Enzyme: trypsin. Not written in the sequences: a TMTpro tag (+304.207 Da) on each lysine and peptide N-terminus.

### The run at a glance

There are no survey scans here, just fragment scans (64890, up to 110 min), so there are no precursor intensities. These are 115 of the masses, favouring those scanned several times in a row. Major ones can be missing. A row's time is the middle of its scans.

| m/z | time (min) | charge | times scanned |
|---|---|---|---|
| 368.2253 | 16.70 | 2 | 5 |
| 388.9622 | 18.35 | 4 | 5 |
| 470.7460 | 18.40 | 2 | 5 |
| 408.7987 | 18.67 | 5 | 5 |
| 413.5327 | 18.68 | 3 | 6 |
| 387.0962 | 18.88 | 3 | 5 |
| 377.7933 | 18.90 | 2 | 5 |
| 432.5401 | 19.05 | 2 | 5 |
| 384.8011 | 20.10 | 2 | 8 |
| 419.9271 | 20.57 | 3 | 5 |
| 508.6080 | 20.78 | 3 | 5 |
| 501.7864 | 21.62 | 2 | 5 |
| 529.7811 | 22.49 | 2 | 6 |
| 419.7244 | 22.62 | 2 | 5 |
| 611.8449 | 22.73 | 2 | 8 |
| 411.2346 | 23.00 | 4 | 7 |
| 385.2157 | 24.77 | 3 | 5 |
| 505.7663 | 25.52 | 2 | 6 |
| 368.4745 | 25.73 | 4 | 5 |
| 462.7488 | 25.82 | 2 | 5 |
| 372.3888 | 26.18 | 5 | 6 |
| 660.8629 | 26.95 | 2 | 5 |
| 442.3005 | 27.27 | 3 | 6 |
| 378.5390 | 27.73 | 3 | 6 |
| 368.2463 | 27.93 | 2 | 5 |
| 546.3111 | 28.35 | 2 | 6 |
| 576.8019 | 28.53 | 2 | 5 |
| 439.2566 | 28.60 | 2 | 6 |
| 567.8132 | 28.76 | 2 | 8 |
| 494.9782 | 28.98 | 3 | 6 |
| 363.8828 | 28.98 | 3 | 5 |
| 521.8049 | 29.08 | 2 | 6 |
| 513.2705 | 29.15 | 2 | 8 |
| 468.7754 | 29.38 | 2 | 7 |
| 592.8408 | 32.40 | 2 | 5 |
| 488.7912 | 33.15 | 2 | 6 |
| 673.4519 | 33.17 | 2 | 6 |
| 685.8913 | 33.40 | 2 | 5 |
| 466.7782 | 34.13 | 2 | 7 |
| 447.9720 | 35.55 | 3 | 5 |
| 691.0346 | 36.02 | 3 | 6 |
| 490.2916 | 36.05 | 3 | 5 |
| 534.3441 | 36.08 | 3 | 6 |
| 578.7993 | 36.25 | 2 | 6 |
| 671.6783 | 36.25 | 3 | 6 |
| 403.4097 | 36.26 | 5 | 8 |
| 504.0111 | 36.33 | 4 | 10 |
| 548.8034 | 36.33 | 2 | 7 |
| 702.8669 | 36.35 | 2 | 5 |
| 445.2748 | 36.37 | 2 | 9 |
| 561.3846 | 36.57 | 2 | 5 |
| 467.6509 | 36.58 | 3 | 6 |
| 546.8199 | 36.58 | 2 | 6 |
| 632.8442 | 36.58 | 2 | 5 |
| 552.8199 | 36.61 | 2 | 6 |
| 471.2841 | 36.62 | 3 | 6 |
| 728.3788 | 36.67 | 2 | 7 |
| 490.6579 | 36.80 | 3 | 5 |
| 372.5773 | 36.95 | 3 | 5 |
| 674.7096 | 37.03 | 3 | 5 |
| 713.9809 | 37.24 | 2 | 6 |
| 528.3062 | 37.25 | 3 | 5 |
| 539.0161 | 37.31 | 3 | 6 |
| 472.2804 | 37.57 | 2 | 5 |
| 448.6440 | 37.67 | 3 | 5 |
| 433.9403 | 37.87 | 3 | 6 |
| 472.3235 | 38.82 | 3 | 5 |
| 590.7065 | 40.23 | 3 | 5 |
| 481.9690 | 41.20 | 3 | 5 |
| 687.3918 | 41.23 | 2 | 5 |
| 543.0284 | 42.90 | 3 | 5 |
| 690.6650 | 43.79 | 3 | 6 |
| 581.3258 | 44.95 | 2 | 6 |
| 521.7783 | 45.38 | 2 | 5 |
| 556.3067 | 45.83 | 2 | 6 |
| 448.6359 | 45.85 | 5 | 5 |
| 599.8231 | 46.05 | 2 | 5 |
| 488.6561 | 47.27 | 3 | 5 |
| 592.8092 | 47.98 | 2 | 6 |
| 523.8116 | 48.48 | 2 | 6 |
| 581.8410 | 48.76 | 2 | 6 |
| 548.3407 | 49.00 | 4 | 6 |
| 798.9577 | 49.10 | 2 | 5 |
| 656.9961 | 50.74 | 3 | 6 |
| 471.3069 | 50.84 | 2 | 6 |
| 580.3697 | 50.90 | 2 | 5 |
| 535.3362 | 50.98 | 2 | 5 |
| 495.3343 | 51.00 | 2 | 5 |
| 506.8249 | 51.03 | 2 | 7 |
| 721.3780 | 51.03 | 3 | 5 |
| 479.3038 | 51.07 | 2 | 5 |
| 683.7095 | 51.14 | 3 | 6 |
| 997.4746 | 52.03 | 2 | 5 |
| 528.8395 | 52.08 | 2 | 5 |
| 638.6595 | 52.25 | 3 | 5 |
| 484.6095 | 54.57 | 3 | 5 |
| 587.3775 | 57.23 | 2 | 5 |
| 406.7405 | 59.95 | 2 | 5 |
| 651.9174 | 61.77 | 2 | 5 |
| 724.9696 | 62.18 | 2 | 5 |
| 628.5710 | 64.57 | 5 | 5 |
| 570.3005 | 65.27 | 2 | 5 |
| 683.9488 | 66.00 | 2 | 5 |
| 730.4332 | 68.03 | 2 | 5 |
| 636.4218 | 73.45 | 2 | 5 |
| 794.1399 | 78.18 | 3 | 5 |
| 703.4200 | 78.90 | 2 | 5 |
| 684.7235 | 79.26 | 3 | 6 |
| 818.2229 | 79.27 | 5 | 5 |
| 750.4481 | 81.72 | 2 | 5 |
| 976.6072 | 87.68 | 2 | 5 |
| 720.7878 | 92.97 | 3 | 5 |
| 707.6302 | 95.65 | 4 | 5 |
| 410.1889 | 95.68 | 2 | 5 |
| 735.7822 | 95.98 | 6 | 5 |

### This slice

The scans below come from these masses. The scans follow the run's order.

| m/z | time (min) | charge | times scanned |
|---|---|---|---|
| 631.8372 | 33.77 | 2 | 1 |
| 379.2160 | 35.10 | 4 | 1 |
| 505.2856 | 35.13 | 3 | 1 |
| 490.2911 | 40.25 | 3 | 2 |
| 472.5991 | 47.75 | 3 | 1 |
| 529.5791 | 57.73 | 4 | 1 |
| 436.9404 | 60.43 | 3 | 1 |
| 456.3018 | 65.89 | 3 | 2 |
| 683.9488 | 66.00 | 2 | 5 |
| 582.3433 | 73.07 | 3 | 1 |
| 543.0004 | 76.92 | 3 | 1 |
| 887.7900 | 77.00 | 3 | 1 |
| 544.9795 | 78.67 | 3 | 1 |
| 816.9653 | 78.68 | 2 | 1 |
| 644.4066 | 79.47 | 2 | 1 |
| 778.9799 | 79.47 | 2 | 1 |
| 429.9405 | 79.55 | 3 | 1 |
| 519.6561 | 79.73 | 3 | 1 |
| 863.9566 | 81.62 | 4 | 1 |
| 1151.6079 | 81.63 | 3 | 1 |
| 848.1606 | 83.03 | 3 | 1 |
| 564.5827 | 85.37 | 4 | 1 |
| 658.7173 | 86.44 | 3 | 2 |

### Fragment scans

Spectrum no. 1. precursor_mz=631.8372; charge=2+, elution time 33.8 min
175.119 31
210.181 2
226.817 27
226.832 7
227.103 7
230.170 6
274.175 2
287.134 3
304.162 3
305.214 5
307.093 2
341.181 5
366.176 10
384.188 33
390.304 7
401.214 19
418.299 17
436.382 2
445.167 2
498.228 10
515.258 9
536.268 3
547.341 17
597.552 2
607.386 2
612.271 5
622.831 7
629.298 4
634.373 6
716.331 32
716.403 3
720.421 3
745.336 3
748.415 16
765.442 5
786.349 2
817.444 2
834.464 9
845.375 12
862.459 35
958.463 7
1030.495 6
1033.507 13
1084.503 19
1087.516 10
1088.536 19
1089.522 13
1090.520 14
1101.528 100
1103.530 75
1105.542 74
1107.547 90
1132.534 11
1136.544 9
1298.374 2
Matched peaks: 862.459 b5, 384.188 y3-17, 716.331 y6, 175.119 y1, 401.214 y3, 547.341 b2, 418.299 b1, 748.415 b4, 845.375 y7, 498.228 y4-17, 515.258 y4, 834.464 a5, 390.304 a1, 622.831 precursor-18^2, 634.373 b3, 612.271 y5-17, 305.214 cleaved tag, 629.298 y5, 720.421 a4, 287.134 y2-17, 304.162 y2, 445.167 internal ESNN
Proposed peptide: LESNNPER
Chance of being right: 0.99

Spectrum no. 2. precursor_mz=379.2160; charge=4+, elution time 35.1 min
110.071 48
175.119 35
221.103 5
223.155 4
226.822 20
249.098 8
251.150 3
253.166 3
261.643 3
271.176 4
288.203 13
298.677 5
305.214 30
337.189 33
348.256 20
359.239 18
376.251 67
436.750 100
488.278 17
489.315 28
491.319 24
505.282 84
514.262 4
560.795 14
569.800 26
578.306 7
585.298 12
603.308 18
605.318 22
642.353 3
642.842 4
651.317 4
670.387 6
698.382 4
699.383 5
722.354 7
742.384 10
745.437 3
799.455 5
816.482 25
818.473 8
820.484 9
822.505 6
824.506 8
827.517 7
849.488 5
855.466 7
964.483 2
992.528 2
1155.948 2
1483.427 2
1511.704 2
Matched peaks: 436.750 y7^2, 505.282 y8^2, 376.251 b1, 110.071 Imm-H, 175.119 y1, 337.189 y8^3, 305.214 cleaved tag, 569.800 y9^2, 348.256 a1, 603.308 y5, 359.239 y3, 488.278 y4, 560.795 y9-18^2, 288.203 y2, 585.298 y5-18, 742.384 y6-17, 578.306 b7^2, 855.466 y7-17, 514.262 internal LRDE, 271.176 y2-17, 223.155 internal HL-28, 251.150 internal HL, 642.353 b3, 992.528 y8-17
Proposed peptide: AEHLRDEAIR
Chance of being right: 0.99

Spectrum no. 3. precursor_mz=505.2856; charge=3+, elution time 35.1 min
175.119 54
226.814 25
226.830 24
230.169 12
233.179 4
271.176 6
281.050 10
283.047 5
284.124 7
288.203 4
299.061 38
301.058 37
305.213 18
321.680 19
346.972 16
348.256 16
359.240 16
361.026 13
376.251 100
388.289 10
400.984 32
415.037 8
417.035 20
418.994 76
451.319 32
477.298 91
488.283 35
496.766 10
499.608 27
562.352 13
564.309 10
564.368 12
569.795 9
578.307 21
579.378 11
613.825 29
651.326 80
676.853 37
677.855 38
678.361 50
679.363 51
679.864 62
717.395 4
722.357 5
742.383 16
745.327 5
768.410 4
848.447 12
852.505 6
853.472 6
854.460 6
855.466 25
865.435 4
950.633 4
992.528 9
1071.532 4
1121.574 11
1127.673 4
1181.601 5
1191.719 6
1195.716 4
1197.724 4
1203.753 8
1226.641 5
Same neutral mass as scan 2, in a different charge state and at about the same time. The peaks in common include that scan's b1, b7^2, y1, y2, y3, y4 and y9^2.
Matched peaks: 376.251 b1, 477.298 a2, 175.119 y1, 488.283 y4, 613.825 b8^2, 499.608 precursor-17^3, 855.466 y7-17, 578.307 b7^2, 321.680 b3^2, 305.213 cleaved tag, 742.383 y6-17, 359.240 y3, 348.256 a1, 1121.574 y9-17, 496.766 y8-17^2, 992.528 y8-17, 569.795 y9^2, 271.176 y2-17, 1226.641 b8, 288.203 y2
Proposed peptide: AEHLRDEAIR
Chance of being right: 0.99

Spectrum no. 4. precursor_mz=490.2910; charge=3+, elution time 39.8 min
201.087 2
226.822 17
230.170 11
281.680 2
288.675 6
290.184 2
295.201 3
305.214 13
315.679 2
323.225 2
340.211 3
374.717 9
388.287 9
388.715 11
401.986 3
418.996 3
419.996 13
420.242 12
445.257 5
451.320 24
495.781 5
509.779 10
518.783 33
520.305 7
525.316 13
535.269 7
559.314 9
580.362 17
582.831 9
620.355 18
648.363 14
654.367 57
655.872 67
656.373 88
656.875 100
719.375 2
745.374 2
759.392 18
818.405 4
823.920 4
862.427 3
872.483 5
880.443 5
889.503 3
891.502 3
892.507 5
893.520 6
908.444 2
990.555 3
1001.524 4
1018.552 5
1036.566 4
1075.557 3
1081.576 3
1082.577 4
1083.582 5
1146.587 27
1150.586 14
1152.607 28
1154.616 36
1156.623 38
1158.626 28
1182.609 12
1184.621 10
Matched peaks: 451.320 y1, 759.392 b4-17, 580.362 y2, 525.316 y6^2, 305.214 cleaved tag, 420.242 b1, 388.715 b4^2, 509.779 b6^2, 559.314 b2-17, 893.520 y5, 288.675 b2^2, 445.257 b5^2, 872.483 b5-17, 1018.552 b6, 1001.524 b6-17, 889.503 b5, 990.555 a6, 315.679 b3-17^2, 281.680 y2-18^2
Proposed peptide: DRAELEK
Chance of being right: 0.65

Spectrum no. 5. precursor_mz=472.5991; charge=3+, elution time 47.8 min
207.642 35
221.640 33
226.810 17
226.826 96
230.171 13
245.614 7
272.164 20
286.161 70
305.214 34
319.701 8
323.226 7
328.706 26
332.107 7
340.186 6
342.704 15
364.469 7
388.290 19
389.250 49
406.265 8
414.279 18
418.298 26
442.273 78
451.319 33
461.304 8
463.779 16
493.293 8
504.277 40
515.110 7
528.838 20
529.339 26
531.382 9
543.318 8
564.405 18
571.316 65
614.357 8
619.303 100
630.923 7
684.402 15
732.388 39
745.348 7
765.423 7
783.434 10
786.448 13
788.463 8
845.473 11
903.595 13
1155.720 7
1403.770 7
Matched peaks: 619.303 y5, 442.273 b1, 286.161 b2^2, 571.316 b2, 389.250 y3, 504.277 y4, 732.388 y6, 305.214 cleaved tag, 221.640 b1^2, 414.279 a1, 342.704 b3^2, 684.402 b3, 845.473 y7, 543.318 a2, 332.107 internal N[+0.9840]DT
Proposed peptide: HELIN[+0.9840]DTIR
Chance of being right: 0.99

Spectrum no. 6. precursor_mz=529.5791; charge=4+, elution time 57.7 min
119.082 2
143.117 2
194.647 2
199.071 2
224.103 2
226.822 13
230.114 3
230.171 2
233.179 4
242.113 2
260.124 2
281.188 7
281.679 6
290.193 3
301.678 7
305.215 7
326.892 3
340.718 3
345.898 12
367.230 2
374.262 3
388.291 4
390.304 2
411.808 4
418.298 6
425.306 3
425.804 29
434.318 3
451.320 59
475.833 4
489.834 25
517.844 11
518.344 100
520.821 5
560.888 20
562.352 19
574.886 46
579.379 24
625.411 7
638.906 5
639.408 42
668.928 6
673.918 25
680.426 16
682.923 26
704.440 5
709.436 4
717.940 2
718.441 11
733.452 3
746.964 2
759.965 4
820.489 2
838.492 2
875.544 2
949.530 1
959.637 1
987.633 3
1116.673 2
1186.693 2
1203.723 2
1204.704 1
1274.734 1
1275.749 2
Matched peaks: 518.344 b4^2, 451.320 y1, 574.886 b5^2, 639.408 b6^2, 425.804 b2^2, 682.923 b7^2, 673.918 b7-18^2, 489.834 b3^2, 579.379 y2, 562.352 y2-17, 680.426 y3, 718.441 b8^2, 305.215 cleaved tag, 281.679 y2-17^2, 418.298 b1, 709.436 b8-18^2, 759.965 b9-18^2, 230.114 internal TQ, 340.718 y3^2, 290.193 y2^2, 733.452 y4-18, 820.489 y5-18, 390.304 a1, 260.124 internal SAT, 838.492 y5, 242.113 internal SAT-18, 367.230 y4-18^2, 949.530 y6-18
Proposed peptide: LKQGIESATQK
Chance of being right: 0.99

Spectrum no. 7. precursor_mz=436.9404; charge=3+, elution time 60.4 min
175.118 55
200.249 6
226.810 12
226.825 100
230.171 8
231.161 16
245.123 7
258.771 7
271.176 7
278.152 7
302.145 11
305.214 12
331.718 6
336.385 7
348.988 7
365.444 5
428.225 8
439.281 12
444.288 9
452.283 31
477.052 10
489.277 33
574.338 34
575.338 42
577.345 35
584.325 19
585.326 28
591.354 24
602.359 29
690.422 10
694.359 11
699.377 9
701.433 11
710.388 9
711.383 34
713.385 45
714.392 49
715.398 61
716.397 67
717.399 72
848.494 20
Matched peaks: 175.118 y1, 489.277 y5, 602.359 y6, 591.354 b2-17, 848.494 y8, 231.161 b1^2, 439.281 b5^2, 305.214 cleaved tag, 701.433 y7, 302.145 y3-17, 690.422 b3-17, 245.123 y2-17
Proposed peptide: RFVIGLGSR
Chance of being right: 0.98

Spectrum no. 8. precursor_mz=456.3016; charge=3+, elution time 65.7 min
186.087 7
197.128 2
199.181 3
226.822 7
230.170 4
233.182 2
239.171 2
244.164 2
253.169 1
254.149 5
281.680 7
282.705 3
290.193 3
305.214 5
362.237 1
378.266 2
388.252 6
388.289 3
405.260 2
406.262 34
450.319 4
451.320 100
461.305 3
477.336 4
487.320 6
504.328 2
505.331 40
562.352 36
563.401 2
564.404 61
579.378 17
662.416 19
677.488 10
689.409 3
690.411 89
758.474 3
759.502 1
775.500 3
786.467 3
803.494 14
Matched peaks: 451.320 y1, 690.411 b4, 564.404 y2, 505.331 b2, 562.352 b3, 406.262 b1, 662.416 a4, 803.494 b5, 677.488 y3, 186.087 internal GQ, 487.320 b2-18, 305.214 cleaved tag, 477.336 a2, 775.500 a5, 282.705 y2^2, 786.467 b5-17, 378.266 a1
Proposed peptide: TVGQLLK
Chance of being right: 0.60
Next best: TVGQLIK (prob. 0.35)
These differ only by I and L, which have the same mass.

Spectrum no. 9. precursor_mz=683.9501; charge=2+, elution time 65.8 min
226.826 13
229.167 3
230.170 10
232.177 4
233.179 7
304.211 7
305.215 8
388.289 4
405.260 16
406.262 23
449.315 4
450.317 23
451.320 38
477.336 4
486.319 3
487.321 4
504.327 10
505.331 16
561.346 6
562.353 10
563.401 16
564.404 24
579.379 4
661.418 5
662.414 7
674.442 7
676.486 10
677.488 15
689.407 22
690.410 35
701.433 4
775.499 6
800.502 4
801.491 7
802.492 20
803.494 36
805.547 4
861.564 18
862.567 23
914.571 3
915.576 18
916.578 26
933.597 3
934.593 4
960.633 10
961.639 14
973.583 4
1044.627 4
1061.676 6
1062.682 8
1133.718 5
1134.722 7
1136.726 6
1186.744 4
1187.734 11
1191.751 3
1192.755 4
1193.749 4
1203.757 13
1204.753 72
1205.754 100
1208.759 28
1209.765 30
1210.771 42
Matched peaks: 451.320 y1, 803.494 b5, 690.410 b4, 916.578 b6, 564.404 y2, 406.262 b1, 862.567 y5, 505.331 b2, 677.488 y3, 961.639 y6, 562.353 b3, 305.215 cleaved tag, 662.414 a4, 775.499 a5, 477.336 a2, 805.547 y4, 487.321 b2-18
Proposed peptide: TVGQLLK
Chance of being right: 0.60
Next best: TVGQLIK (prob. 0.35)
These differ only by I and L, which have the same mass.

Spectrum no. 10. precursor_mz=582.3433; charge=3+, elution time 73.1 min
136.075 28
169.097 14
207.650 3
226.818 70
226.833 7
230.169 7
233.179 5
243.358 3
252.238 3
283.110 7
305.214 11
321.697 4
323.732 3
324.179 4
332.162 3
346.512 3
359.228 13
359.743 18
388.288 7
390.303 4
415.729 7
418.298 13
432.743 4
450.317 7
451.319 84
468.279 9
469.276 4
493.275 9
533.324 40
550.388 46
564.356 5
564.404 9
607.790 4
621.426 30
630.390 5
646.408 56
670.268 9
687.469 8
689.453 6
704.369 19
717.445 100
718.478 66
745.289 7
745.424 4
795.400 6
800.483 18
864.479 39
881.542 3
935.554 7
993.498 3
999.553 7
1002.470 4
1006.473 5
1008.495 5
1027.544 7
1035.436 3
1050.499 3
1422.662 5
Matched peaks: 717.445 b4, 451.319 y1, 718.478 y4, 646.408 b3, 550.388 y2, 533.324 b2, 864.479 b5, 621.426 y3, 136.075 Imm-Y, 800.483 b5-64, 359.743 y4^2, 169.097 internal PA, 418.298 b1, 305.214 cleaved tag, 999.553 a6, 1027.544 b6, 689.453 a4, 390.303 a1, 881.542 y5, 332.162 internal LAM[+15.9949]
Proposed peptide: IDLAM[+15.9949]YPAVK
Chance of being right: 0.99

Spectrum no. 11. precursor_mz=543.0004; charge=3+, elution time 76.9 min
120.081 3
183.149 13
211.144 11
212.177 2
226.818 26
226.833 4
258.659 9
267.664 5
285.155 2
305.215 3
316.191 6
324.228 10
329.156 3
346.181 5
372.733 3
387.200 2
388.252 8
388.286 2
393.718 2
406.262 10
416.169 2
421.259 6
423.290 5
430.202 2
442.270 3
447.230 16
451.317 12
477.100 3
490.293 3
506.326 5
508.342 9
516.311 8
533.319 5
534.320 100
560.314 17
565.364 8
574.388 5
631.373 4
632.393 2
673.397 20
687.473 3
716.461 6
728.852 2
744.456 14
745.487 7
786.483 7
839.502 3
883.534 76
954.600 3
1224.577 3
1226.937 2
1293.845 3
Matched peaks: 534.320 b2, 883.534 y9, 673.397 y7, 560.314 y6, 447.230 y5, 744.456 b4, 183.149 internal PL-28, 211.144 internal PL, 406.262 b1, 324.228 internal LPI, 516.311 b2-18, 786.483 y8, 716.461 a4, 506.326 a2, 346.181 y4, 631.373 b3, 329.156 y4-17, 305.215 cleaved tag, 954.600 b6, 442.270 y9^2, 430.202 y5-17
Proposed peptide: TQPLPILITGGGR
Chance of being right: 0.99

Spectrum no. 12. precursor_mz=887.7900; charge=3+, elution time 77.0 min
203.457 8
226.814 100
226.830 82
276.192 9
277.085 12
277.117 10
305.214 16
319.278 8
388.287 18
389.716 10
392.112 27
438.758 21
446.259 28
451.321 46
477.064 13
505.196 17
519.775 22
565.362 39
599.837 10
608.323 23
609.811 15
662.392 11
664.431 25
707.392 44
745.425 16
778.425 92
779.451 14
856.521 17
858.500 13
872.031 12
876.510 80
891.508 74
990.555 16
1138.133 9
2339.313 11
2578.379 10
Matched peaks: 778.425 b5, 876.510 y5, 891.508 b6, 451.321 y1, 707.392 b4, 565.362 y2, 392.112 internal M[+15.9949]ED, 664.431 y3, 608.323 b3, 438.758 y5^2, 505.196 internal LM[+15.9949]ED, 305.214 cleaved tag, 990.555 y6, 779.451 y4, 858.500 y5-18, 277.085 internal M[+15.9949]E, 277.117 internal FE
Proposed peptide: ESSVALM[+15.9949]EDLFENPDVNK
Chance of being right: 0.99

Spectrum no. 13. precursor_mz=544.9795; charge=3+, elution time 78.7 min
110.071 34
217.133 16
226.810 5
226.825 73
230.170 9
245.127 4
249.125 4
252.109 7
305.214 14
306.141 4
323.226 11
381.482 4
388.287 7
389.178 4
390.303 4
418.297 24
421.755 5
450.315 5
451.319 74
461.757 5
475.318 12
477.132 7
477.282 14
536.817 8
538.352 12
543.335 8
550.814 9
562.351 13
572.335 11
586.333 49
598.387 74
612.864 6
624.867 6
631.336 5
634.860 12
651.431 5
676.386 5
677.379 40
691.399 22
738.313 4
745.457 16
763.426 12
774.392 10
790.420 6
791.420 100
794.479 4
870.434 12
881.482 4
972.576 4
Matched peaks: 791.420 b5, 598.387 y2, 451.319 y1, 677.379 b4, 418.297 b1, 217.133 internal PF-28, 745.457 y3, 305.214 cleaved tag, 562.351 b3, 475.318 b2, 763.426 a5, 774.392 b5-17, 421.755 y4^2, 390.303 a1, 245.127 internal PF
Proposed peptide: LGSDNPFFK
Chance of being right: 0.99

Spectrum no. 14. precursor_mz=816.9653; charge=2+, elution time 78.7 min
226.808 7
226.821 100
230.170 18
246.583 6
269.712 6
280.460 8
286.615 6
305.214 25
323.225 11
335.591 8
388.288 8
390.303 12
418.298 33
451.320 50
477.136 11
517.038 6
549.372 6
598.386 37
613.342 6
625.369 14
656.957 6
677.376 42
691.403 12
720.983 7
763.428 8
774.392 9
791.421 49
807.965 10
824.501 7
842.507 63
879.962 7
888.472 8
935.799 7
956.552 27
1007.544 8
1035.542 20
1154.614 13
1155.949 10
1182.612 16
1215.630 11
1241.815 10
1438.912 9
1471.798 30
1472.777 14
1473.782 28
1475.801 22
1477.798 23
Same neutral mass as scan 13, in a different charge state and at about the same time. Shared peaks include scan 13's b1, b4, b5, y1 and y2.
Matched peaks: 842.507 y4, 451.320 y1, 791.421 b5, 677.376 b4, 598.386 y2, 418.298 b1, 956.552 y5, 305.214 cleaved tag, 1035.542 b7, 1182.612 b8, 1154.614 a8, 390.303 a1, 1215.630 y8, 807.965 precursor-18^2, 774.392 b5-17, 1007.544 a7, 888.472 b6, 763.428 a5, 824.501 y4-18
Proposed peptide: LGSDNPFFK
Chance of being right: 0.99

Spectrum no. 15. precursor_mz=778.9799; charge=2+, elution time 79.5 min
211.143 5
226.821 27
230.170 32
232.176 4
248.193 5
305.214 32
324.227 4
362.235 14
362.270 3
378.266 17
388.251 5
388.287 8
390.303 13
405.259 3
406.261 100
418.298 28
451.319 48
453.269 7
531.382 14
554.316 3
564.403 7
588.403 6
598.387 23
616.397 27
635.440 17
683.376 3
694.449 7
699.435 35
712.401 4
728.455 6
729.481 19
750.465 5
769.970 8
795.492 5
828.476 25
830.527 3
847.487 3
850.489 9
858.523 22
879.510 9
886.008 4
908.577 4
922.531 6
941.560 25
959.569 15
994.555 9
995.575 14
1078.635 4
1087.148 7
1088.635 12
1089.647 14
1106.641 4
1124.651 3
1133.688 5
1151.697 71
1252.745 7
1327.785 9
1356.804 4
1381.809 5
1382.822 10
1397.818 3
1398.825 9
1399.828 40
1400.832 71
Matched peaks: 406.261 b1, 1151.697 y7, 451.319 y1, 699.435 y3, 305.214 cleaved tag, 616.397 b3, 828.476 y4, 941.560 y5, 598.387 y2, 858.523 b5, 729.481 b4, 378.266 a1, 959.569 b6, 1089.647 b7-18 13C, 1088.635 b7-18, 769.970 precursor-18^2, 453.269 internal PLLE, 588.403 a3, 1133.688 y7-18, 211.143 internal PL, 1106.641 b7, 324.227 internal PLL, 830.527 a5, 554.316 internal PLLET
Proposed peptide: TPLLETFK
Chance of being right: 0.99
Further peaks fit a co-eluting peptide: IIYTLKDEDAIK (3+), giving 531.382 b2, 564.403 y2, 635.440 y3, 694.449 b3, 750.465 y4, 795.492 b4, 879.510 y5, 908.577 b5

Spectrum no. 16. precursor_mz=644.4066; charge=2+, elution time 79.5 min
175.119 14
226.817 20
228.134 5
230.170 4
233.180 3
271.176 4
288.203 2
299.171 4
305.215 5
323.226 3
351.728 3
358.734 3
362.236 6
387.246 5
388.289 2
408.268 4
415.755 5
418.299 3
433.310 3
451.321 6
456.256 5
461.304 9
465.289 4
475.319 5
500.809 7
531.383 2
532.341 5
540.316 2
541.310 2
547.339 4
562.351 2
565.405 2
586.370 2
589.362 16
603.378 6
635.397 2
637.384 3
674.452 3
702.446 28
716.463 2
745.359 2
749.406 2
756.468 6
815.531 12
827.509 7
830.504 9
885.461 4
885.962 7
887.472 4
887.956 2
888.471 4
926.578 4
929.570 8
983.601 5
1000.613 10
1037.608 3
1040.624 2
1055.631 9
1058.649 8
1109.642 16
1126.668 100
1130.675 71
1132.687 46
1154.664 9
Matched peaks: 702.446 b5, 589.362 b4, 175.119 y1, 815.531 b6, 1000.613 b8, 461.304 b2, 929.570 b7, 827.509 y8, 756.468 y7, 362.236 b1, 228.134 internal VAG, 532.341 b3, 305.215 cleaved tag, 456.256 y4-17, 271.176 y2-17, 299.171 internal INA, 926.578 y9, 433.310 a2, 674.452 a5, 586.370 y5, 635.397 precursor-18^2, 288.203 y2
Proposed peptide: GVAGLINAIR
Chance of being right: 0.99

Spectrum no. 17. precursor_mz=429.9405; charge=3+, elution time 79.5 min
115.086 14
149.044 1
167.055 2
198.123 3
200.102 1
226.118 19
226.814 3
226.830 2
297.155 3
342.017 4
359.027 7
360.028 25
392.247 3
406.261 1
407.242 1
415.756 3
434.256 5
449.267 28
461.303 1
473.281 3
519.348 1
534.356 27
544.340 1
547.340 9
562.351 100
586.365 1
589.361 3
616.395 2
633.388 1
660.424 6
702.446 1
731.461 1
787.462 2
Same neutral mass as scan 16, in a different charge state and at about the same time. The peaks in common include scan 16's b2, b4, b5 and y5.
Matched peaks: 589.361 b4, 473.281 y4, 461.303 b2, 586.365 y5, 702.446 b5
Proposed peptide: GVAGLINAIR
Chance of being right: 0.90

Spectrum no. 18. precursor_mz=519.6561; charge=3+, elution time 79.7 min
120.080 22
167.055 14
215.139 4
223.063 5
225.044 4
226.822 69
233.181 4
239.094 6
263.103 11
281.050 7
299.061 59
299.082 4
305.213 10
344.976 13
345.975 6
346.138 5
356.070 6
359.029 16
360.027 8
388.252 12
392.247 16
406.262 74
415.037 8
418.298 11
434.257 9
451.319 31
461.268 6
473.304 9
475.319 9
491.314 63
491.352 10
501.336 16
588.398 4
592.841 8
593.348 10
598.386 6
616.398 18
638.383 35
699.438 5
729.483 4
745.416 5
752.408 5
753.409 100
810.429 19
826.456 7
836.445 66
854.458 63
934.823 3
Same neutral mass as scan 15, at another charge and at about the same time. Shared peaks include scan 15's b1, b3, b4, y1, y2 and y3.
Matched peaks: 406.262 b1, 451.319 y1, 120.080 Imm-F, 616.398 b3, 305.213 cleaved tag, 475.319 a2, 598.386 y2, 699.438 y3, 729.483 b4, 588.398 a3
Proposed peptide: TPLLETFK
Chance of being right: 0.99

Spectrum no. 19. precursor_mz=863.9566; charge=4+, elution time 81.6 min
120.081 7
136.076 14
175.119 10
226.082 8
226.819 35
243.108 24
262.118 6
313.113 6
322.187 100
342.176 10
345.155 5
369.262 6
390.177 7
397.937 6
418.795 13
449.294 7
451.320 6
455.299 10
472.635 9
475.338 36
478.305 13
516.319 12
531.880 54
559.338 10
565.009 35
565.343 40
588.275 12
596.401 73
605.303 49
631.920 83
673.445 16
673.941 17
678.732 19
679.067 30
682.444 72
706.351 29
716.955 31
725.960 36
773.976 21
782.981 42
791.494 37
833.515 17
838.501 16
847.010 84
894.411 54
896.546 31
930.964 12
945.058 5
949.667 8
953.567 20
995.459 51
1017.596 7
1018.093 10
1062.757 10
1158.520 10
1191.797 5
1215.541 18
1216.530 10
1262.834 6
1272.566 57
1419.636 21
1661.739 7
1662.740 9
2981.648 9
Matched peaks: 322.187 y2, 847.010 b10^2, 631.920 b6^2, 596.401 b5^2, 682.444 b7^2, 1272.566 y12, 531.880 b4^2, 894.411 y8, 995.459 y9, 605.303 y5, 782.981 b9^2, 725.960 b8^2, 475.338 b3^2, 896.546 b11^2, 716.955 b8-18^2, 706.351 y6, 243.108 internal NQ, 773.976 b9-18^2, 1419.636 y13, 953.567 b12^2, 1215.541 y11, 673.941 b7-18^2 13C, 838.501 b10-17^2, 673.445 b7-18^2, 136.076 Imm-Y, 418.795 b2^2, 588.275 y5-17, 342.176 internal NQV, 175.119 y1, 1062.757 b4, 1158.520 y10, 1018.093 b13^2 13C, 1662.740 y15 13C, 949.667 b3, 390.177 internal NQF, 1017.596 b13^2, 120.081 Imm-F, 1661.739 y15, 369.262 b1^2, 262.118 internal FGG, 1262.834 b6, 945.058 b12-17^2, 1191.797 b5
Proposed peptide: KVLIEATSNQVNQFGGYTGMTPADFR
Chance of being right: 0.99

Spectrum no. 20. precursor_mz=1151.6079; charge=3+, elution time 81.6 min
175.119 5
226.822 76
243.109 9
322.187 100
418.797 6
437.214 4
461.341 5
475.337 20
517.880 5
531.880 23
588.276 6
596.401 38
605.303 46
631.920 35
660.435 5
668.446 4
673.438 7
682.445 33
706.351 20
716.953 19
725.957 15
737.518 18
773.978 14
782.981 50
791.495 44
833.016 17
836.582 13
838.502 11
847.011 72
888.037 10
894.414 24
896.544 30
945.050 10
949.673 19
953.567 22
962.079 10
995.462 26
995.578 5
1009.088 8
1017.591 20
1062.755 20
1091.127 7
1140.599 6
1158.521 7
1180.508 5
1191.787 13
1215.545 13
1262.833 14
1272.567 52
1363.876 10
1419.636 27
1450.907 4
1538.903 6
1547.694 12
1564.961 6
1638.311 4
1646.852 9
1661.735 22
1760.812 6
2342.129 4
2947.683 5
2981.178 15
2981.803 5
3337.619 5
The same neutral mass as scan 19, at another charge and at about the same time. Recurring here: scan 19's y6, y8, y9, y10, y11, y12, y13 and y15.
Matched peaks: 322.187 y2, 847.011 b10^2, 1272.567 y12, 782.981 b9^2, 605.303 y5, 596.401 b5^2, 631.920 b6^2, 682.445 b7^2, 896.544 b11^2, 1419.636 y13, 995.462 y9, 894.414 y8, 531.880 b4^2, 1661.735 y15, 953.567 b12^2, 1062.755 b4, 1017.591 b13^2, 706.351 y6, 475.337 b3^2, 949.673 b3, 716.953 b8-18^2, 737.518 b1, 725.957 b8^2, 773.978 b9-18^2, 1262.833 b6, 1191.787 b5, 836.582 b2, 1215.545 y11, 1547.694 y14, 838.502 b10-17^2, 888.037 b11-17^2, 945.050 b12-17^2, 1363.876 b7, 243.109 internal NQ, 1009.088 b13-17^2, 1158.521 y10, 1091.127 b14^2, 673.438 b7-18^2, 418.797 b2^2, 1760.812 y16, 588.276 y5-17, 1564.961 b9, 175.119 y1, 437.214 y3, 1450.907 b8
Proposed peptide: KVLIEATSNQVNQFGGYTGMTPADFR
Chance of being right: 0.99

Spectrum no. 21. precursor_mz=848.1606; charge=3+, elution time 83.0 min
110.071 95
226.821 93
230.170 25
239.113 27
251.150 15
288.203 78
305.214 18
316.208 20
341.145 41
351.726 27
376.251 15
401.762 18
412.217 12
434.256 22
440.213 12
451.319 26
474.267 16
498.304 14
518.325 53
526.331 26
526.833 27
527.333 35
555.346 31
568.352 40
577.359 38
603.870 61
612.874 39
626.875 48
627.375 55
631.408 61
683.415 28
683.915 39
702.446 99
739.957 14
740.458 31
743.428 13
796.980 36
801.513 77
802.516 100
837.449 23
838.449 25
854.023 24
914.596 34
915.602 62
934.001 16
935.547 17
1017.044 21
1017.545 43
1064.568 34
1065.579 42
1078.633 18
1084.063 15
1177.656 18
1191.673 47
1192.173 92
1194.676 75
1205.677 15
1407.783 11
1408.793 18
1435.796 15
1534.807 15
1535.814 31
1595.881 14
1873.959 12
Matched peaks: 627.375 b6^2 13C, 626.875 b6^2, 1065.579 y9 13C, 683.915 b7^2 13C, 796.980 b9^2, 1064.568 y9, 683.415 b7^2, 837.449 y7, 434.256 b1, 305.214 cleaved tag, 1177.656 y10, 474.267 y4, 739.957 b8^2, 498.304 b3^2
Proposed peptide: EKELGSIINLYVTPTTR
Chance of being right: 0.90
Further peaks fit a co-eluting peptide: AAAIAVIHTAMPAGDVWTIDQNKDLR (4+), giving 288.203 y2, 518.325 b3, 631.408 b4, 702.446 b5, 801.513 b6, 914.596 b7

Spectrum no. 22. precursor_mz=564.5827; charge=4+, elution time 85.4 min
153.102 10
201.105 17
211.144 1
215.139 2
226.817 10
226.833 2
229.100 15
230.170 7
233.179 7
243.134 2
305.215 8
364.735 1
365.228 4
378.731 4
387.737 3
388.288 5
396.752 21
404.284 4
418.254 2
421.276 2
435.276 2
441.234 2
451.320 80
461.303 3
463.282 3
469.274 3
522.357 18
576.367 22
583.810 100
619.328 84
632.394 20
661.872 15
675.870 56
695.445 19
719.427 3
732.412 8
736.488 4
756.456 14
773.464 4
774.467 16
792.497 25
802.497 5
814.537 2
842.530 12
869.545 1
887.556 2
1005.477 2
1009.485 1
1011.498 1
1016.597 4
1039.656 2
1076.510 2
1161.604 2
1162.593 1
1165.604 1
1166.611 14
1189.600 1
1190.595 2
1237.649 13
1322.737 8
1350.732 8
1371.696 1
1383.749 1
Matched peaks: 583.810 b8^2, 619.328 b9^2, 451.320 y1, 675.870 b10^2, 792.497 y4, 396.752 y4^2, 695.445 y3, 201.105 internal PM-28, 229.100 internal PM, 1166.611 b8, 1237.649 b9, 305.215 cleaved tag, 1350.732 b10, 1322.737 a10, 732.412 b11^2, 469.274 b5^2, 243.134 internal LE, 215.139 internal LE-28, 211.144 internal IP
Proposed peptide: RFSLEGGDALIPMLK
Chance of being right: 0.99

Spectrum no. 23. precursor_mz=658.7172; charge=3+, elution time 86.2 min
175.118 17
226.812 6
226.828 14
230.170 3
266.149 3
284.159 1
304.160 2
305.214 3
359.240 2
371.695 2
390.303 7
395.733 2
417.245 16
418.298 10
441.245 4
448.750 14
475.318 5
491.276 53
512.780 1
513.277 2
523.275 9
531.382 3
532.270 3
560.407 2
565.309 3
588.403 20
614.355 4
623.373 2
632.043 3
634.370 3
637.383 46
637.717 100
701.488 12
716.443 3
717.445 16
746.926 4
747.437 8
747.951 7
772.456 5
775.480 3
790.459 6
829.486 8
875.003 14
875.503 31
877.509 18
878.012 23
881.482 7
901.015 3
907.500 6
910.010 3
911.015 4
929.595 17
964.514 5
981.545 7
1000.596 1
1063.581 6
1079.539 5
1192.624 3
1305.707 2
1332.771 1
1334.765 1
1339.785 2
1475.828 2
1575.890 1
Matched peaks: 637.717 precursor-64^3 13C, 491.276 y8-64^2, 637.383 precursor-64^3, 588.403 b3, 929.595 b6, 175.118 y1, 417.245 y3, 701.488 b4, 418.298 b1, 523.275 y8^2, 881.482 y7-17, 390.303 a1, 981.545 y8-64, 475.318 b2, 441.245 y7-17^2, 305.214 cleaved tag, 532.270 y4, 560.407 a3, 304.160 y2
Proposed peptide: IGLLLDM[+15.9949]PLRDIER
Chance of being right: 0.99

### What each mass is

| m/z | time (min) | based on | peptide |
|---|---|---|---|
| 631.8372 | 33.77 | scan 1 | LESNNPER |
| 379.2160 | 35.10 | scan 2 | AEHLRDEAIR |
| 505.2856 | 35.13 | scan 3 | AEHLRDEAIR |
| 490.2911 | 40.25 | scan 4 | DRAELEK (uncertain) |
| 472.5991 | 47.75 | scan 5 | HELIN[+0.9840]DTIR |
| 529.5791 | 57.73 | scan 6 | LKQGIESATQK |
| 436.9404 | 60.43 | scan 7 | RFVIGLGSR |
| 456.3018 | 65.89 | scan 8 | TVGQLLK (I or L uncertain) |
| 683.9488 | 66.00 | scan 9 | TVGQLLK (I or L uncertain) |
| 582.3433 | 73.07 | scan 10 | IDLAM[+15.9949]YPAVK |
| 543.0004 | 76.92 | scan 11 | TQPLPILITGGGR |
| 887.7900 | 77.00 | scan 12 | ESSVALM[+15.9949]EDLFENPDVNK |
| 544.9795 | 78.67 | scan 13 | LGSDNPFFK |
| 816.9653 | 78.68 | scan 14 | LGSDNPFFK |
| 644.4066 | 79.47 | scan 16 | GVAGLINAIR |
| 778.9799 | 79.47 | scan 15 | TPLLETFK |
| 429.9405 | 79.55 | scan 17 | GVAGLINAIR |
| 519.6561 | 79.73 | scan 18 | TPLLETFK |
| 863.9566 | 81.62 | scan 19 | KVLIEATSNQVNQFGGYTGMTPADFR |
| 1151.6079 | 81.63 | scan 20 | KVLIEATSNQVNQFGGYTGMTPADFR |
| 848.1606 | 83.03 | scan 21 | EKELGSIINLYVTPTTR |
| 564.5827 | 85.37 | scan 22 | RFSLEGGDALIPMLK |
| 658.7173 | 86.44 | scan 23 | IGLLLDM[+15.9949]PLRDIER |